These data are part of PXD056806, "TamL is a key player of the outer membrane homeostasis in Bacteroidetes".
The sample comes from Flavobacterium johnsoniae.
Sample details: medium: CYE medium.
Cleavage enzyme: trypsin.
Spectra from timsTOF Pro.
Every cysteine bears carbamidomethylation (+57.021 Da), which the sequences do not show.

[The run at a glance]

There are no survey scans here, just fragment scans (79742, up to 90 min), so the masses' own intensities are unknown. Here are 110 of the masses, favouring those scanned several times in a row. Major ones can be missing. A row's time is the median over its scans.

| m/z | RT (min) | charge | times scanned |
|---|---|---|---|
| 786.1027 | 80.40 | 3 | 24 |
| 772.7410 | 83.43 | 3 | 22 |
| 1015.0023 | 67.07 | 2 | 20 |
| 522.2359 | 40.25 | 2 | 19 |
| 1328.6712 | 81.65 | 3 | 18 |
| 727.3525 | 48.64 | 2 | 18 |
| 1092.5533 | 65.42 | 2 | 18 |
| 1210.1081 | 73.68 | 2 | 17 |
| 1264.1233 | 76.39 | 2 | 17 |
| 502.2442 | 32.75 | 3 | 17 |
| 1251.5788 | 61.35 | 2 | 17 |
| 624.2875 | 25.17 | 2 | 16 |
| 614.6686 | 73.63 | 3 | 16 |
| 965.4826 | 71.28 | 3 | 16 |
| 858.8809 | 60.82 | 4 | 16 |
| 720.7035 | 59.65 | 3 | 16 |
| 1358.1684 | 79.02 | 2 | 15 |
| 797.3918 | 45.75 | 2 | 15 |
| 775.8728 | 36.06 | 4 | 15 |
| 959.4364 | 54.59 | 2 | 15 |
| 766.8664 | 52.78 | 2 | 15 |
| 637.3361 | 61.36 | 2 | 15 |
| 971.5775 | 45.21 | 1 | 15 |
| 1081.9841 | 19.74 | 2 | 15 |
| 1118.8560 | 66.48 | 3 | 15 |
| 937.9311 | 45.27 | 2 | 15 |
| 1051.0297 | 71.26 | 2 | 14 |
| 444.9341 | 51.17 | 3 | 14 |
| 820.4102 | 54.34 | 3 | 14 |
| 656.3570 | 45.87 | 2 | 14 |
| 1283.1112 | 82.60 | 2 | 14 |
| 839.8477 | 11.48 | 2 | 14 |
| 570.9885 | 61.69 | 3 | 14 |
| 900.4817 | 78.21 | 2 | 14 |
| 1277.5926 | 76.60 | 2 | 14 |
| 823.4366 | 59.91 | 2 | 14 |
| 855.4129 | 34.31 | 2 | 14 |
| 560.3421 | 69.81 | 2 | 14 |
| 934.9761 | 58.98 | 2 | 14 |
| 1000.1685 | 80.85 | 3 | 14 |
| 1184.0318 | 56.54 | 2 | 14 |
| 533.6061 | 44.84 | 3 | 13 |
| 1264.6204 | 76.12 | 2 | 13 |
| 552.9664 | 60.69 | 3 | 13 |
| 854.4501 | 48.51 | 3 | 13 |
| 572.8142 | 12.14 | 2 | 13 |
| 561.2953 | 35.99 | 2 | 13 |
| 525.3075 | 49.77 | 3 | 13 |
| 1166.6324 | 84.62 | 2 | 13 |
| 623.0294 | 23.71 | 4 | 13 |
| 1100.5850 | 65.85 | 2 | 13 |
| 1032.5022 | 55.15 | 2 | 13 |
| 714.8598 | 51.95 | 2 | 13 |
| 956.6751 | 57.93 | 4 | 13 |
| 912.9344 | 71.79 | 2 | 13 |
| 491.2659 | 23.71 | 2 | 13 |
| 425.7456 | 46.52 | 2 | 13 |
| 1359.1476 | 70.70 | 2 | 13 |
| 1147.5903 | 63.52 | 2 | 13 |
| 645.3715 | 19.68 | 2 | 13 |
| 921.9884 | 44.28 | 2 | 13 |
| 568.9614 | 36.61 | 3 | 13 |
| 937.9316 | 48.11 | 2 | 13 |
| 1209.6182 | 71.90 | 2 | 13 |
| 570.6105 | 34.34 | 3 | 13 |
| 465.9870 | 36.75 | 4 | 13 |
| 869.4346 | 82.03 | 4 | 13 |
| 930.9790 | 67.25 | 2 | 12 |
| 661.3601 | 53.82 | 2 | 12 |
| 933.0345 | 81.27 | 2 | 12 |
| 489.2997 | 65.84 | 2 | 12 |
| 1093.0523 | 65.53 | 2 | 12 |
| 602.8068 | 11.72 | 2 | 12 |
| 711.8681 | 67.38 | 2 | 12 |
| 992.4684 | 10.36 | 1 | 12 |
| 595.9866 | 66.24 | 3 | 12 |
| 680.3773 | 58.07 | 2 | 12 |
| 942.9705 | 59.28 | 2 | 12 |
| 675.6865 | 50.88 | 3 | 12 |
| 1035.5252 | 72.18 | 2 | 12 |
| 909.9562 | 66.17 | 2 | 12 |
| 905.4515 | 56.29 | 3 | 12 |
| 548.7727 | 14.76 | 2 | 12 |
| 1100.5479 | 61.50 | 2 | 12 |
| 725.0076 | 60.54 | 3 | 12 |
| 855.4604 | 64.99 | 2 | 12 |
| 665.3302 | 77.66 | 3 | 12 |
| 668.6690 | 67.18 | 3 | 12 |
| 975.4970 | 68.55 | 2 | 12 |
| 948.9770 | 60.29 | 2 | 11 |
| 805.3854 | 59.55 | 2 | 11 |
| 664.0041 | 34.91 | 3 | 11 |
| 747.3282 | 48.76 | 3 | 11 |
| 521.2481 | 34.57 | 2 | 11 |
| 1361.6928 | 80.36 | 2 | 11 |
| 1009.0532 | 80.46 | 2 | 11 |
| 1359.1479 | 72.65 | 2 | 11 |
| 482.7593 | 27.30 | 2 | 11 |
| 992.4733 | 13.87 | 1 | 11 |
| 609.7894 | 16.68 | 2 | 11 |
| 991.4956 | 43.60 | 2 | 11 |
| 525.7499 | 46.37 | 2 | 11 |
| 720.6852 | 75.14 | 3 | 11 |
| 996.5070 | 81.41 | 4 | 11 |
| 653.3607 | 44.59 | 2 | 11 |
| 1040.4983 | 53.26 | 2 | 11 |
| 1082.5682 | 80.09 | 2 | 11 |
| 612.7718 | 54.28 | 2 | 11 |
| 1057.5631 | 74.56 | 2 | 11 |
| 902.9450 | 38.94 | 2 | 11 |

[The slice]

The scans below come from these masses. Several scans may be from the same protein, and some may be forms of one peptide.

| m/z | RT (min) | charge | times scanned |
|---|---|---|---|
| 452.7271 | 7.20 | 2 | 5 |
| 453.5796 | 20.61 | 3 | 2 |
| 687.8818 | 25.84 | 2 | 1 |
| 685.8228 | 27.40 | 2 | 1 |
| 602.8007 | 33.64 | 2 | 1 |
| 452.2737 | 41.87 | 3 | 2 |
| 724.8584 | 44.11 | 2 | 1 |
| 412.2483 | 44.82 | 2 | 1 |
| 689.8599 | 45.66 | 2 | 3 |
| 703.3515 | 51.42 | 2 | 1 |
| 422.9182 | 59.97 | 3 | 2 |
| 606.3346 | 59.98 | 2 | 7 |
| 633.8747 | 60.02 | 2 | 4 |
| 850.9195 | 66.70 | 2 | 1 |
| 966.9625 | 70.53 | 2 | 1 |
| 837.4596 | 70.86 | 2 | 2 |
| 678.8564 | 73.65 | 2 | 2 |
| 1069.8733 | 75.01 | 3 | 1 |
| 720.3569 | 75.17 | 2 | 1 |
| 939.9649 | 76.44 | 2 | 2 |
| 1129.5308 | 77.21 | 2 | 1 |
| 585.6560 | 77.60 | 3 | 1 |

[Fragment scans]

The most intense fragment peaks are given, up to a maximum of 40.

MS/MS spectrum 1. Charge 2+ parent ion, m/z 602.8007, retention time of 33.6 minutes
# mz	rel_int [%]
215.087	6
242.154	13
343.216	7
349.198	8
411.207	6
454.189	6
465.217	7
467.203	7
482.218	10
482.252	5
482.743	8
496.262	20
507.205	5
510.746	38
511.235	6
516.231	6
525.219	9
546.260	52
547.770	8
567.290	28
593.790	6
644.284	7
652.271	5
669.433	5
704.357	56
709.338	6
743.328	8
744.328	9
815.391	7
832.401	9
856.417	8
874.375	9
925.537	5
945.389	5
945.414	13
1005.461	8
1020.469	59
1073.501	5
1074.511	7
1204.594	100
Peak labels:
* 496.262 = y4
* 567.290 = y5 +A
* 704.357 = y6 +H
* 832.401 = y7 +Q
* 1020.469 = y9 +GM
* 510.746 = y9^2+
* 546.260 = y10^2+ +A
* 242.154 = b3 +IAG
* 709.338 = b7
* 856.417 = b8 +F
* 815.391 = y7-NH3
* 593.790 = prec-H2O^2+
* 1204.594 = prec
* 454.189 = internal-GMQH
Sequences that fit:
- IAGMQHAFMAK: 0.99

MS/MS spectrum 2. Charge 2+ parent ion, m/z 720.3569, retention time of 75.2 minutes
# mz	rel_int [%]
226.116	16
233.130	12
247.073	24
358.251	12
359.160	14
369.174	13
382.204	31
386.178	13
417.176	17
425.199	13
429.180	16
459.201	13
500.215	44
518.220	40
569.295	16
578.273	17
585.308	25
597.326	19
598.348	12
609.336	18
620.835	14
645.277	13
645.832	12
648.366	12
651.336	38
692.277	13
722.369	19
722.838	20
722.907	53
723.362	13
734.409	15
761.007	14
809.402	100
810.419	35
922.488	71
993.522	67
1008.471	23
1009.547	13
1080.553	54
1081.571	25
Peak labels:
* 651.336 = y5
* 722.369 = y6 +A
* 809.402 = y7 +S
* 922.488 = y8 +I
* 993.522 = y9 +A
* 1080.553 = y10 +S
* 597.326 = y11^2+ +L
* 247.073 = b2 +MD
* 518.220 = b5 +LSA
* 645.832 = y12-H2O^2+
* 429.180 = b4-H2O
* 500.215 = b5-H2O
Sequences that fit:
- MDLSAISAFEEVK: 0.99

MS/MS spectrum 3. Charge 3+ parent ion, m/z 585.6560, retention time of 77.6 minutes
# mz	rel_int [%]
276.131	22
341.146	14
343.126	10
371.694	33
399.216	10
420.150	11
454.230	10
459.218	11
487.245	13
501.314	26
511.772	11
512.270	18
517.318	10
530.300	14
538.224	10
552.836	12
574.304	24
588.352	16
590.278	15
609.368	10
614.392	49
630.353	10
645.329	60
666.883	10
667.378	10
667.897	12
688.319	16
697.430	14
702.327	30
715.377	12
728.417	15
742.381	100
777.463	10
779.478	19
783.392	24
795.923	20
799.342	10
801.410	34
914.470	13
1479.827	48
Peak labels:
* 501.314 = y4
* 614.392 = y5 +I
* 777.463 = y6 +Y
* 609.368 = y10^2+
* 666.883 = y11^2+ +D
* 1479.827 = y12 +F
* 276.131 = b2 +FQ
* 538.224 = b4 +FD
* 742.381 = b12^2+
* 795.923 = y13-NH3^2+
Sequences that fit:
- FQFDIVDLYITKPR: 0.99

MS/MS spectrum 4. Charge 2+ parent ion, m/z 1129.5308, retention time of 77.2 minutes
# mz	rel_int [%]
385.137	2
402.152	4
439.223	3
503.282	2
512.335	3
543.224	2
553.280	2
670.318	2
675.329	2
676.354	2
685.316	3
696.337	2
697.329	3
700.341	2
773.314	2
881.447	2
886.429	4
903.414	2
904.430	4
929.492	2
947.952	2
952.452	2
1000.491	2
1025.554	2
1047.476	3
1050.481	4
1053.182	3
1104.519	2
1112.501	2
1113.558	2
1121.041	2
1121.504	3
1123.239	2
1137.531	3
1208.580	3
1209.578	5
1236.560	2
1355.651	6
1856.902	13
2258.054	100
Peak labels:
* 696.337 = y6
* 952.452 = y8 +QQ
* 1137.531 = y10 +NA
* 1208.580 = y11 +A
* 1355.651 = y12 +F
* 1856.902 = y16
* 903.414 = b8
* 1050.481 = b9 +F
* 1121.504 = b10 +A
* 385.137 = b4-NH3
* 773.314 = b7-NH3
* 1104.519 = b10-NH3
* 2258.054 = prec
Sequences that fit:
- EGNTPQYLFANAQQFMAEAK: 0.90

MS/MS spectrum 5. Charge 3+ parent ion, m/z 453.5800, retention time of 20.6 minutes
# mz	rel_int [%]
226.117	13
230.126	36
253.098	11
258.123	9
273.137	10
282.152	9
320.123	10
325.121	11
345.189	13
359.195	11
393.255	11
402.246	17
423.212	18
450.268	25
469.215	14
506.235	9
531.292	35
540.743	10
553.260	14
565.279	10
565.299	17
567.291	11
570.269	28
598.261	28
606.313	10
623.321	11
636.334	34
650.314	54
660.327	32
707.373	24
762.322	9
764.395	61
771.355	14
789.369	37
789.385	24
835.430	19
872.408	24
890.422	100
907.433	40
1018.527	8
Peak labels:
* 402.246 = y3 +LNR
* 531.292 = y4 +E
* 660.327 = y5 +E
* 789.369 = y6 +E
* 890.422 = y7 +T
* 1018.527 = y8 +K
* 623.321 = y10^2+ +LN
* 771.355 = y6-H2O
* 872.408 = y7-H2O
* 359.195 = internal-KTE
Sequences that fit:
- LLNKTEEELNR: 0.99

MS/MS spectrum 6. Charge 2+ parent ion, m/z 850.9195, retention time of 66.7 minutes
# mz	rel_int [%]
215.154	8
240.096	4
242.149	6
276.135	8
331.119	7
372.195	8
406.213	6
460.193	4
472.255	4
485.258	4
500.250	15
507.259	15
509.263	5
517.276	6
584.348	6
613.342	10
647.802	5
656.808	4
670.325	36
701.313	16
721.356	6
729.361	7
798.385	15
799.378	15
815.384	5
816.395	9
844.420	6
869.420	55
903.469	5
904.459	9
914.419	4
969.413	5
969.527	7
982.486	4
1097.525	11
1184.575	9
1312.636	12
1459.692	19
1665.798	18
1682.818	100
Peak labels:
* 406.213 = y4
* 507.259 = y5 +T
* 670.325 = y6 +Y
* 798.385 = y7 +Q
* 869.420 = y8 +A
* 982.486 = y9 +I
* 1097.525 = y10 +D
* 1184.575 = y11 +S
* 1312.636 = y12 +Q
* 656.808 = y12^2+
* 1459.692 = y13 +F
* 242.149 = b2 +QI
* 517.276 = b4 +FQ
* 903.469 = b8
* 647.802 = y12-H2O^2+
* 721.356 = y13-H2O^2+
* 372.195 = b3-NH3
* 500.250 = b4-NH3
* 701.313 = b6-H2O
* 815.384 = b7-NH3
* 276.135 = internal-FQ
Sequences that fit:
- QIFQSDIAQYTGMAK: 0.99

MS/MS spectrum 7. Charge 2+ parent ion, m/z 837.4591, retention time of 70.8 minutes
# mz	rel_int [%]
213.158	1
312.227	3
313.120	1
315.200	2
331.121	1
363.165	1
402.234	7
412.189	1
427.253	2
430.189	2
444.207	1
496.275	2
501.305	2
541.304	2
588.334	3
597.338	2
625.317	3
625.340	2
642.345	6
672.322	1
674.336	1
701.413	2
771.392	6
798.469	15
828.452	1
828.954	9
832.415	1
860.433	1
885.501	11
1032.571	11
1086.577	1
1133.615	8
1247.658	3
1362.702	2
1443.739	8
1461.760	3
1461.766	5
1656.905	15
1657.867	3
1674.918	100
Peak labels:
* 315.200 = y3 +PAK
* 402.234 = y4 +S
* 501.305 = y5 +V
* 588.334 = y6 +S
* 701.413 = y7 +L
* 798.469 = y8 +P
* 885.501 = y9 +S
* 1032.571 = y10 +F
* 1133.615 = y11 +T
* 1247.658 = y12 +N
* 1362.702 = y13 +D
* 1461.760 = y14 +V
* 213.158 = b2 +LV
* 312.227 = b3 +V
* 427.253 = b4 +D
* 541.304 = b5 +N
* 642.345 = b6 +T
* 1086.577 = b10
* 1443.739 = y14-H2O
* 625.317 = b6-NH3
* 771.392 = b7-H2O
* 828.452 = prec-H2O^2+
* 828.954 = prec-NH3^2+
* 331.121 = internal-DNT
* 363.165 = internal-NTF
* 430.189 = internal-VDNT
Sequences that fit:
- LVVDNTFSPLSVSPAK: 0.99

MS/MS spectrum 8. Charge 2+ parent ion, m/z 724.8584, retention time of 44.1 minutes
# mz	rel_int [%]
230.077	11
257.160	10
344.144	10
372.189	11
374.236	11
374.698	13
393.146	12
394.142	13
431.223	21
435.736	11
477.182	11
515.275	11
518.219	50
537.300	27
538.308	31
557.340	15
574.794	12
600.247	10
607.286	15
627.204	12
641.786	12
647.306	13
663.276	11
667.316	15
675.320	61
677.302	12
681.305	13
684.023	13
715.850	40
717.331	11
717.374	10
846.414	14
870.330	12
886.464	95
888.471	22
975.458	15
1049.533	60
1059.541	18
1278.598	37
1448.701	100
Peak labels:
* 374.236 = y3 +VQK
* 537.300 = y4 +Y
* 886.464 = y7 +YSV
* 1049.533 = y8 +Y
* 1278.598 = y10 +N[Deamidated]N
* 675.320 = y11^2+ +A
* 257.160 = y2-H2O
* 715.850 = prec-H2O^2+
* 1448.701 = prec
Sequences that fit:
- VAN[Deamidated]NYYSVYVQK: 0.55
- VANN[Deamidated]YYSVYVQK: 0.45
Too few site-determining ions to place the modification firmly.

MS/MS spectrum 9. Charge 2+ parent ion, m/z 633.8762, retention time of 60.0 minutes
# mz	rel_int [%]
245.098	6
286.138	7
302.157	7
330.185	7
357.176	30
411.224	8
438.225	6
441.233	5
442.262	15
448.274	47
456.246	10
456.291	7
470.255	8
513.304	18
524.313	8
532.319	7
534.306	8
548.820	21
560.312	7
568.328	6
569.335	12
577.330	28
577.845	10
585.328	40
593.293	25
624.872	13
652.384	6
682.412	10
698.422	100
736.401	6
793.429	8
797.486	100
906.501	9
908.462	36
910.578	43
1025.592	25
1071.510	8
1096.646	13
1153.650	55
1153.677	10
Peak labels:
* 448.274 = y4
* 585.328 = y5 +H
* 698.422 = y6 +I
* 797.486 = y7 +V
* 910.578 = y8 +I
* 1025.592 = y9 +D
* 513.304 = y9^2+
* 1096.646 = y10 +A
* 548.820 = y10^2+
* 1153.650 = y11 +G
* 577.330 = y11^2+
* 357.176 = b4
* 470.255 = b5 +I
* 569.335 = b6 +V
* 682.412 = b7 +I
* 906.501 = b9 +HS
* 568.328 = y11-H2O^2+
* 442.262 = a5
* 624.872 = prec-H2O^2+
Sequences that fit:
- LGADIVIHSLTK: 0.99

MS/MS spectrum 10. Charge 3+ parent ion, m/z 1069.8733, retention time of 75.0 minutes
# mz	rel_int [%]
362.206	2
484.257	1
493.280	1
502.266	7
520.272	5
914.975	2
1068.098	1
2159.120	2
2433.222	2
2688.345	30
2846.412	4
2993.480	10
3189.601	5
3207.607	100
Peak labels:
* 914.975 = y16^2+
* 2433.222 = y22
* 2688.345 = y25 +PGT
* 2846.412 = y27 +SA
* 2993.480 = y28 +F
* 362.206 = b3 +TLF
* 520.272 = b5 +SA
* 502.266 = b5-H2O
* 3207.607 = prec
Sequences that fit:
- TLFSAPGTSTSSEIPLEEQKEMGLTDGLIR: 0.60

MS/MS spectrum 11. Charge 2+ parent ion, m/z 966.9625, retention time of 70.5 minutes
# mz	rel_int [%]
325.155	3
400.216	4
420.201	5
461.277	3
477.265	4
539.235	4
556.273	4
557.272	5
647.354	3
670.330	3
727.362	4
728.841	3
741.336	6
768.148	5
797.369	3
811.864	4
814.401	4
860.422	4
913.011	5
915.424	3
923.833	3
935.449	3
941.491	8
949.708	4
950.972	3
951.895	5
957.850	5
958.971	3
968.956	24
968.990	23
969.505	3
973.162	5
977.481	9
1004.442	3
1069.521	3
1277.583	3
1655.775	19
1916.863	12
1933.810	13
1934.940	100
Peak labels:
* 420.201 = y3 +NMR
* 727.362 = y6 +GHL
* 814.401 = y7 +S
* 556.273 = b5
* 797.369 = y7-NH3
Sequences that fit:
- DVNNITFSDLSGHLNMR: 0.90

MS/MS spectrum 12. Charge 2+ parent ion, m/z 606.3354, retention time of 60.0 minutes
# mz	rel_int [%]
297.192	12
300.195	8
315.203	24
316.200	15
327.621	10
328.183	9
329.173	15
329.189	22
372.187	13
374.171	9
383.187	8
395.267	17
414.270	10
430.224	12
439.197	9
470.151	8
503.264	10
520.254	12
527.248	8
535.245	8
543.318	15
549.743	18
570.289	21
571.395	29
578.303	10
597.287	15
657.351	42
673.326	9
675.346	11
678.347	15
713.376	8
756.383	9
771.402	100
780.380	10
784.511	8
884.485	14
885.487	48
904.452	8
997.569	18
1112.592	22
Peak labels:
* 315.203 = y3 +PAK
* 430.224 = y4 +D
* 543.318 = y5 +L
* 657.351 = y6 +N
* 771.402 = y7 +N
* 884.485 = y8 +I
* 997.569 = y9 +L
* 1112.592 = y10 +D
* 328.183 = b3 +VDL
* 297.192 = y3-H2O
* 300.195 = a3
Sequences that fit:
- VDLINNLDPAK: 0.99

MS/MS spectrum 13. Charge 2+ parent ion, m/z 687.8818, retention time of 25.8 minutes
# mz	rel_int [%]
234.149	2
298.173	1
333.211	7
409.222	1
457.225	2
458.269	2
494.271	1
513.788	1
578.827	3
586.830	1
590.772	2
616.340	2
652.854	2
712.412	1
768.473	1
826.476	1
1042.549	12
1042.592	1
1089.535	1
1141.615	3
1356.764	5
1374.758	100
Peak labels:
* 234.149 = y2 +SK
* 333.211 = y3 +V
* 458.269 = b4
* 616.340 = b6 +GT
* 826.476 = b8 +IP
* 1042.549 = b10 +ES
* 1141.615 = b11 +V
* 1374.758 = prec
Sequences that fit:
- N[Deamidated]KLTGTIPESVSK: 0.45

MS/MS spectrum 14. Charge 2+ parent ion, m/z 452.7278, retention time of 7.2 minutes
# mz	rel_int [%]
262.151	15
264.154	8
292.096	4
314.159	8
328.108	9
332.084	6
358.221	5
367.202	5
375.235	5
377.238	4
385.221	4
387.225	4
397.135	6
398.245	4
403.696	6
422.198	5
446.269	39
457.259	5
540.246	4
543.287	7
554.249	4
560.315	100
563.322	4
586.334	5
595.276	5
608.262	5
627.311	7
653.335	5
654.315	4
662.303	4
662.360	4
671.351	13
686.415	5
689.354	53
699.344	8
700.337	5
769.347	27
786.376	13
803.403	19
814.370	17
Peak labels:
* 262.151 = y2 +SR
* 375.235 = y3 +L
* 446.269 = y4 +A
* 560.315 = y5 +N
* 689.354 = y6 +E
* 803.403 = y7 +N
* 543.287 = y5-NH3
* 671.351 = y6-H2O
* 786.376 = y7-NH3
Sequences that fit:
- TNENALSR: 0.99

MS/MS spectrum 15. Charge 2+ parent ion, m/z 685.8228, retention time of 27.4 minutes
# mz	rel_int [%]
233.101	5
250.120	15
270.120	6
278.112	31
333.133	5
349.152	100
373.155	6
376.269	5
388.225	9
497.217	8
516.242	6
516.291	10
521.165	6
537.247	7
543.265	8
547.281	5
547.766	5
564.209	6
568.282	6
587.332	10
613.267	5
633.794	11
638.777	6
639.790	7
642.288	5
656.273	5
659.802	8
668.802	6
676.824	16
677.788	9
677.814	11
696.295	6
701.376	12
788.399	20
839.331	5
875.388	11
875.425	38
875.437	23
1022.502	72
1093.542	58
Peak labels:
* 388.225 = y3 +VNR
* 516.291 = y4 +Q
* 587.332 = y5 +A
* 701.376 = y6 +N
* 788.399 = y7 +S
* 875.437 = y8 +S
* 1022.502 = y9 +F
* 1093.542 = y10 +A
* 547.281 = y10^2+
* 278.112 = b2 +NY
* 349.152 = b3 +A
* 250.120 = a2
* 676.824 = prec-H2O^2+
Sequences that fit:
- NYAFSSNAQVNR: 0.99

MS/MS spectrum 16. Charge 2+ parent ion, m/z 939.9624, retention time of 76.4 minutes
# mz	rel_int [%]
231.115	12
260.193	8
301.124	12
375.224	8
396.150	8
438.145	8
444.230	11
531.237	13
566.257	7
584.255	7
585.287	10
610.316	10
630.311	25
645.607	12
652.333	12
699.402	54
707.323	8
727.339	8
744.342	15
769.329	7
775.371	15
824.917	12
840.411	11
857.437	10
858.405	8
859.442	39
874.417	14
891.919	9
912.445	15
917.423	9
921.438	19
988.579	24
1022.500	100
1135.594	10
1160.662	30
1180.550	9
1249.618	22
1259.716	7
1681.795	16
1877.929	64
Peak labels:
* 260.193 = y2 +LK
* 375.224 = y3 +D
* 699.402 = y6 +PNI
* 859.442 = y7 +C
* 1022.500 = y8 +Y
* 1135.594 = y9 +I
* 1249.618 = y10 +N
* 775.371 = y12^2+ +NW
* 824.917 = y13^2+ +V
* 231.115 = b2 +MV
* 444.230 = b4 +VN
* 630.311 = b5 +W
* 744.342 = b6 +N
* 857.437 = b7 +I
* 1180.550 = b9 +YC
* 840.411 = b7-NH3
Sequences that fit:
- MVVNWNIYCPNIDLK: 0.99

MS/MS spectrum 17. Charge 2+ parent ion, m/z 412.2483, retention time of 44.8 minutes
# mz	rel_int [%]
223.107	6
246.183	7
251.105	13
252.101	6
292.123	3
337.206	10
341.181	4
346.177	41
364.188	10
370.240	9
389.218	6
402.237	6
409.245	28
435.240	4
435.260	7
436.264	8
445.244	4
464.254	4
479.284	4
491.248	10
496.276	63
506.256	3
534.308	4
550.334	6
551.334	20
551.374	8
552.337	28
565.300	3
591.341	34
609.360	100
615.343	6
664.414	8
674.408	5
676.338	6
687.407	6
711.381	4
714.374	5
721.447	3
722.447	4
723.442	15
Peak labels:
* 246.183 = y2 +VK
* 409.245 = y3 +Y
* 496.276 = y4 +S
* 609.360 = y5 +L
* 722.447 = y6 +I
* 346.177 = internal-LSY-H2O
* 364.188 = internal-LSY
Sequences that fit:
- TILSYVK: 0.99

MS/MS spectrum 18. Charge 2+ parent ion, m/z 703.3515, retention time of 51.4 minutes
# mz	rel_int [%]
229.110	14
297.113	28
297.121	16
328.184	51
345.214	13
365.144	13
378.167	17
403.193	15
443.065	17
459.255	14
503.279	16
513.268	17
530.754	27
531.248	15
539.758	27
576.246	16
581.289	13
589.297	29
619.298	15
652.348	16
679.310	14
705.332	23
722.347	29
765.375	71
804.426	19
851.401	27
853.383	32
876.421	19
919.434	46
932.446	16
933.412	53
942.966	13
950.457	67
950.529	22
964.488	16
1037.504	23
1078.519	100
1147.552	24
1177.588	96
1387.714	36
Peak labels:
* 503.279 = y5
* 765.375 = y7 +FD
* 950.457 = y9 +GQ
* 1078.519 = y10 +Q
* 539.758 = y10^2+
* 1177.588 = y11 +V
* 589.297 = y11^2+
* 328.184 = b3 +DIV
* 513.268 = b5 +QG
* 876.421 = y8-NH3
* 932.446 = y9-H2O
* 530.754 = y10-H2O^2+
* 531.248 = y10-NH3^2+
Sequences that fit:
- DIVQGQFDN[Deamidated]GLAK: 0.90

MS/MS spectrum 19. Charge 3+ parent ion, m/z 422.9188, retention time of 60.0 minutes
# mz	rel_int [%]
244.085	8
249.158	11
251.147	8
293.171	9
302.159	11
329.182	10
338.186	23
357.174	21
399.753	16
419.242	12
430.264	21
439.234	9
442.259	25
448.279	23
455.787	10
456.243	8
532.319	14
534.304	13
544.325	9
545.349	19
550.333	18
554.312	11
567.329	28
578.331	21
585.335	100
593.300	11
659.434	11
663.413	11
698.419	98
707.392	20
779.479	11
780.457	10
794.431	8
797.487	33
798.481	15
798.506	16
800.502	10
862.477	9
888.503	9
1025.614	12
Same neutral mass as scan 9, in a different charge state and at about the same time. Shared peaks include that scan's b4, y4, y5, y6, y7 and y9.
Peak labels:
* 448.279 = y4
* 585.335 = y5 +H
* 293.171 = y5^2+
* 698.419 = y6 +I
* 797.487 = y7 +V
* 455.787 = y8^2+ +I
* 1025.614 = y9 +D
* 357.174 = b4
* 430.264 = y4-H2O
* 567.329 = y5-H2O
* 779.479 = y7-H2O
* 780.457 = y7-NH3
* 888.503 = b9-H2O
* 329.182 = a4
Sequences that fit:
- LGADIVIHSLTK: 0.99

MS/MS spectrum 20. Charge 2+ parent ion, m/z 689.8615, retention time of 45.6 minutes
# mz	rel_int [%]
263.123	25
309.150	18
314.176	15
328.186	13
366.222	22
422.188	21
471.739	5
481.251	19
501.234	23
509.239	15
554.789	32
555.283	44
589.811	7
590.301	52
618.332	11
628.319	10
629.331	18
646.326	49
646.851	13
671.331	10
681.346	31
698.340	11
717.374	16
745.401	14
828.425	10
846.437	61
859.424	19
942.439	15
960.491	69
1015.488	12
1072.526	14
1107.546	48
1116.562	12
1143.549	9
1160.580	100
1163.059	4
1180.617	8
Peak labels:
* 646.326 = y6
* 745.401 = y7 +V
* 846.437 = y8 +T
* 960.491 = y9 +N
* 1107.546 = y10 +F
* 589.811 = y11^2+ +A
* 628.319 = y6-H2O
* 828.425 = y8-H2O
* 471.739 = y9-H2O^2+
* 1160.580 = y11-H2O
* 1143.549 = b11-H2O
* 681.346 = prec-NH3^2+
Sequences that fit:
- SLAFNTVHGSFAK: 0.99

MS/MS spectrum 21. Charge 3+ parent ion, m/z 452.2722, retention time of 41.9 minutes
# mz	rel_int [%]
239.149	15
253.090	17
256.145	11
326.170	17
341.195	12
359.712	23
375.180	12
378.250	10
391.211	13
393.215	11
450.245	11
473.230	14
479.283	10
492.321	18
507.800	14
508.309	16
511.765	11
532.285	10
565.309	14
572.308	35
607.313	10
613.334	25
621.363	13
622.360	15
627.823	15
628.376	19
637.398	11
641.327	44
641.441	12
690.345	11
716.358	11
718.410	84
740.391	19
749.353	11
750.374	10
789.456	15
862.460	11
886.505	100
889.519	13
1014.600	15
Peak labels:
* 492.321 = y4
* 621.363 = y5 +E
* 718.410 = y6 +P
* 359.712 = y6^2+
* 789.456 = y7 +A
* 886.505 = y8 +P
* 1014.600 = y9 +K
* 507.800 = y9^2+
* 628.376 = y11^2+ +LQ
* 637.398 = b6
* 326.170 = internal-PEV
* 572.308 = internal-PEVFV
* 641.327 = internal-PAPEVF
Sequences that fit:
- VLQKPAPEVFVK: 0.99

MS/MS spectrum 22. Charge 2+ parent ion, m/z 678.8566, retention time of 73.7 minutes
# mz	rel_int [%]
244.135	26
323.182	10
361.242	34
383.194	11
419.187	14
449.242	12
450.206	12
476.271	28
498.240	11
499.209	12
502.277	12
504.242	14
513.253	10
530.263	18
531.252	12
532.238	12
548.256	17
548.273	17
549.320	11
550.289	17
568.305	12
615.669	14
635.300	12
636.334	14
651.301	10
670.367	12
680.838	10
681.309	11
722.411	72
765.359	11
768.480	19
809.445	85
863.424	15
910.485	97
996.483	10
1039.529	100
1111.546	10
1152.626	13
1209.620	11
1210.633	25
Peak labels:
* 361.242 = y3 +ITK
* 476.271 = y4 +D
* 722.411 = y6 +FV
* 809.445 = y7 +S
* 910.485 = y8 +T
* 1039.529 = y9 +E
* 1152.626 = y10 +I
* 1209.620 = y11 +G
* 548.273 = b5
* 635.300 = b6 +S
* 996.483 = b9 +FVD
* 568.305 = y10-NH3^2+
* 530.263 = b5-H2O
* 863.424 = b8-H2O
Sequences that fit:
- FGIETSFVDITK: 0.99

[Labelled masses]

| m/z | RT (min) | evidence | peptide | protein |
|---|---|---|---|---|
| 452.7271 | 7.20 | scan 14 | TNENALSR | Membrane protein YfhO (A5FH64) |
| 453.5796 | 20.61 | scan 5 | LLNKTEEELNR | Transcriptional regulator, XRE family (A5FC55) |
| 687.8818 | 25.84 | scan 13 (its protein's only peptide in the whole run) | N[Deamidated]KLTGTIPESVSK (only a guess) | Leucine-rich repeat-containing protein, typical subtype (A5FEV4), if the peptide is right (rests on one peptide) |
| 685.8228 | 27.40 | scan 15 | NYAFSSNAQVNR | Hypothetical lipoprotein (A5FK97) |
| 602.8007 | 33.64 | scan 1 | IAGMQHAFMAK | MFS transporter, DHA2 family, multidrug resistance protein (A0A1M6WX80) |
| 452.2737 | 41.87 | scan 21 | VLQKPAPEVFVK | Small conductance mechanosensitive channel (A0A1M5G3S5) |
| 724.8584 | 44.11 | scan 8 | VAN[Deamidated]NYYSVYVQK (site uncertain) | Outer membrane protein TolC (A0A1M5H402) |
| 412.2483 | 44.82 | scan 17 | TILSYVK | Transcriptional regulator, XRE family (A5FC55) |
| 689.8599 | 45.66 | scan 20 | SLAFNTVHGSFAK | Hypothetical lipoprotein (A5FK97) |
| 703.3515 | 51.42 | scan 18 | DIVQGQFDN[Deamidated]GLAK | Outer membrane protein TolC (A0A1M5H402) |
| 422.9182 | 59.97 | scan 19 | LGADIVIHSLTK | Cystathionine gamma-synthase (A5FI08) |
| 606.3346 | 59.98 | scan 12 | VDLINNLDPAK | MFS transporter, DHA2 family, multidrug resistance protein (A0A1M6WX80) |
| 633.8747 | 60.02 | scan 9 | LGADIVIHSLTK | Cystathionine gamma-synthase (A5FI08) |
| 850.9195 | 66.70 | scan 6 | QIFQSDIAQYTGMAK | Membrane protein YfhO (A5FH64) |
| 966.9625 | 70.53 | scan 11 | DVNNITFSDLSGHLNMR | Hypothetical lipoprotein (A5FK97) |
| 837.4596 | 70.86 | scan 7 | LVVDNTFSPLSVSPAK | Cystathionine gamma-synthase (A5FI08) |
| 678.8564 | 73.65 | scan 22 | FGIETSFVDITK | Cystathionine gamma-synthase (A5FI08) |
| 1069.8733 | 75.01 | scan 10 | TLFSAPGTSTSSEIPLEEQKEMGLTDGLIR (uncertain) | Cystathionine gamma-synthase (A5FI08), if the peptide is right |
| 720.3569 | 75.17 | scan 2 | MDLSAISAFEEVK | Na+/proline symporter (A0A1M5J4D0) |
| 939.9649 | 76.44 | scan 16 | MVVNWNIYCPNIDLK | Hypothetical lipoprotein (A5FK97) |
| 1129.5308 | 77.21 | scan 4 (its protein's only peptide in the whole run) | EGNTPQYLFANAQQFMAEAK | Hydrophobic/amphiphilic exporter-1, HAE1 family (A0A1M5RCR7) (rests on one peptide) |
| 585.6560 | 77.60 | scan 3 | FQFDIVDLYITKPR | Hypothetical lipoprotein (A5FK97) |

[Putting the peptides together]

- Scans 1 and 12: 2 peptides of MFS transporter, DHA2 family, multidrug resistance protein (SAMN05444388_102478, A0A1M6WX80). These scans cover residues 439-449 and 456-466 of its 529 residues.
- Scans 3, 11, 15, 16 and 20: 5 peptides of Hypothetical lipoprotein (Fjoh_1342, A5FK97). These scans cover residues 222-234, 442-455, 524-538, 631-642 and 721-737 of its 820 residues.
- Scans 5 and 17: 2 peptides of Transcriptional regulator, XRE family (Fjoh_4208, A5FC55). These scans cover residues 42-48 and 111-121 of its 129 residues.
- Scans 6 and 14: 2 peptides of Membrane protein YfhO (Fjoh_2424, A5FH64). These scans cover residues 33-47 and 267-274 of its 812 residues.
- Scans 7, 9, 19 and 22: 3 peptides of Cystathionine gamma-synthase (Fjoh_2131, A5FI08). These scans cover residues 123-134 and 178-205 of its 414 residues. Scan 10 may belong here too.
- Scans 8 and 18: 2 peptides of Outer membrane protein TolC (SAMN05444388_101684, A0A1M5H402). These scans cover residues 147-158 and 176-188 of its 444 residues.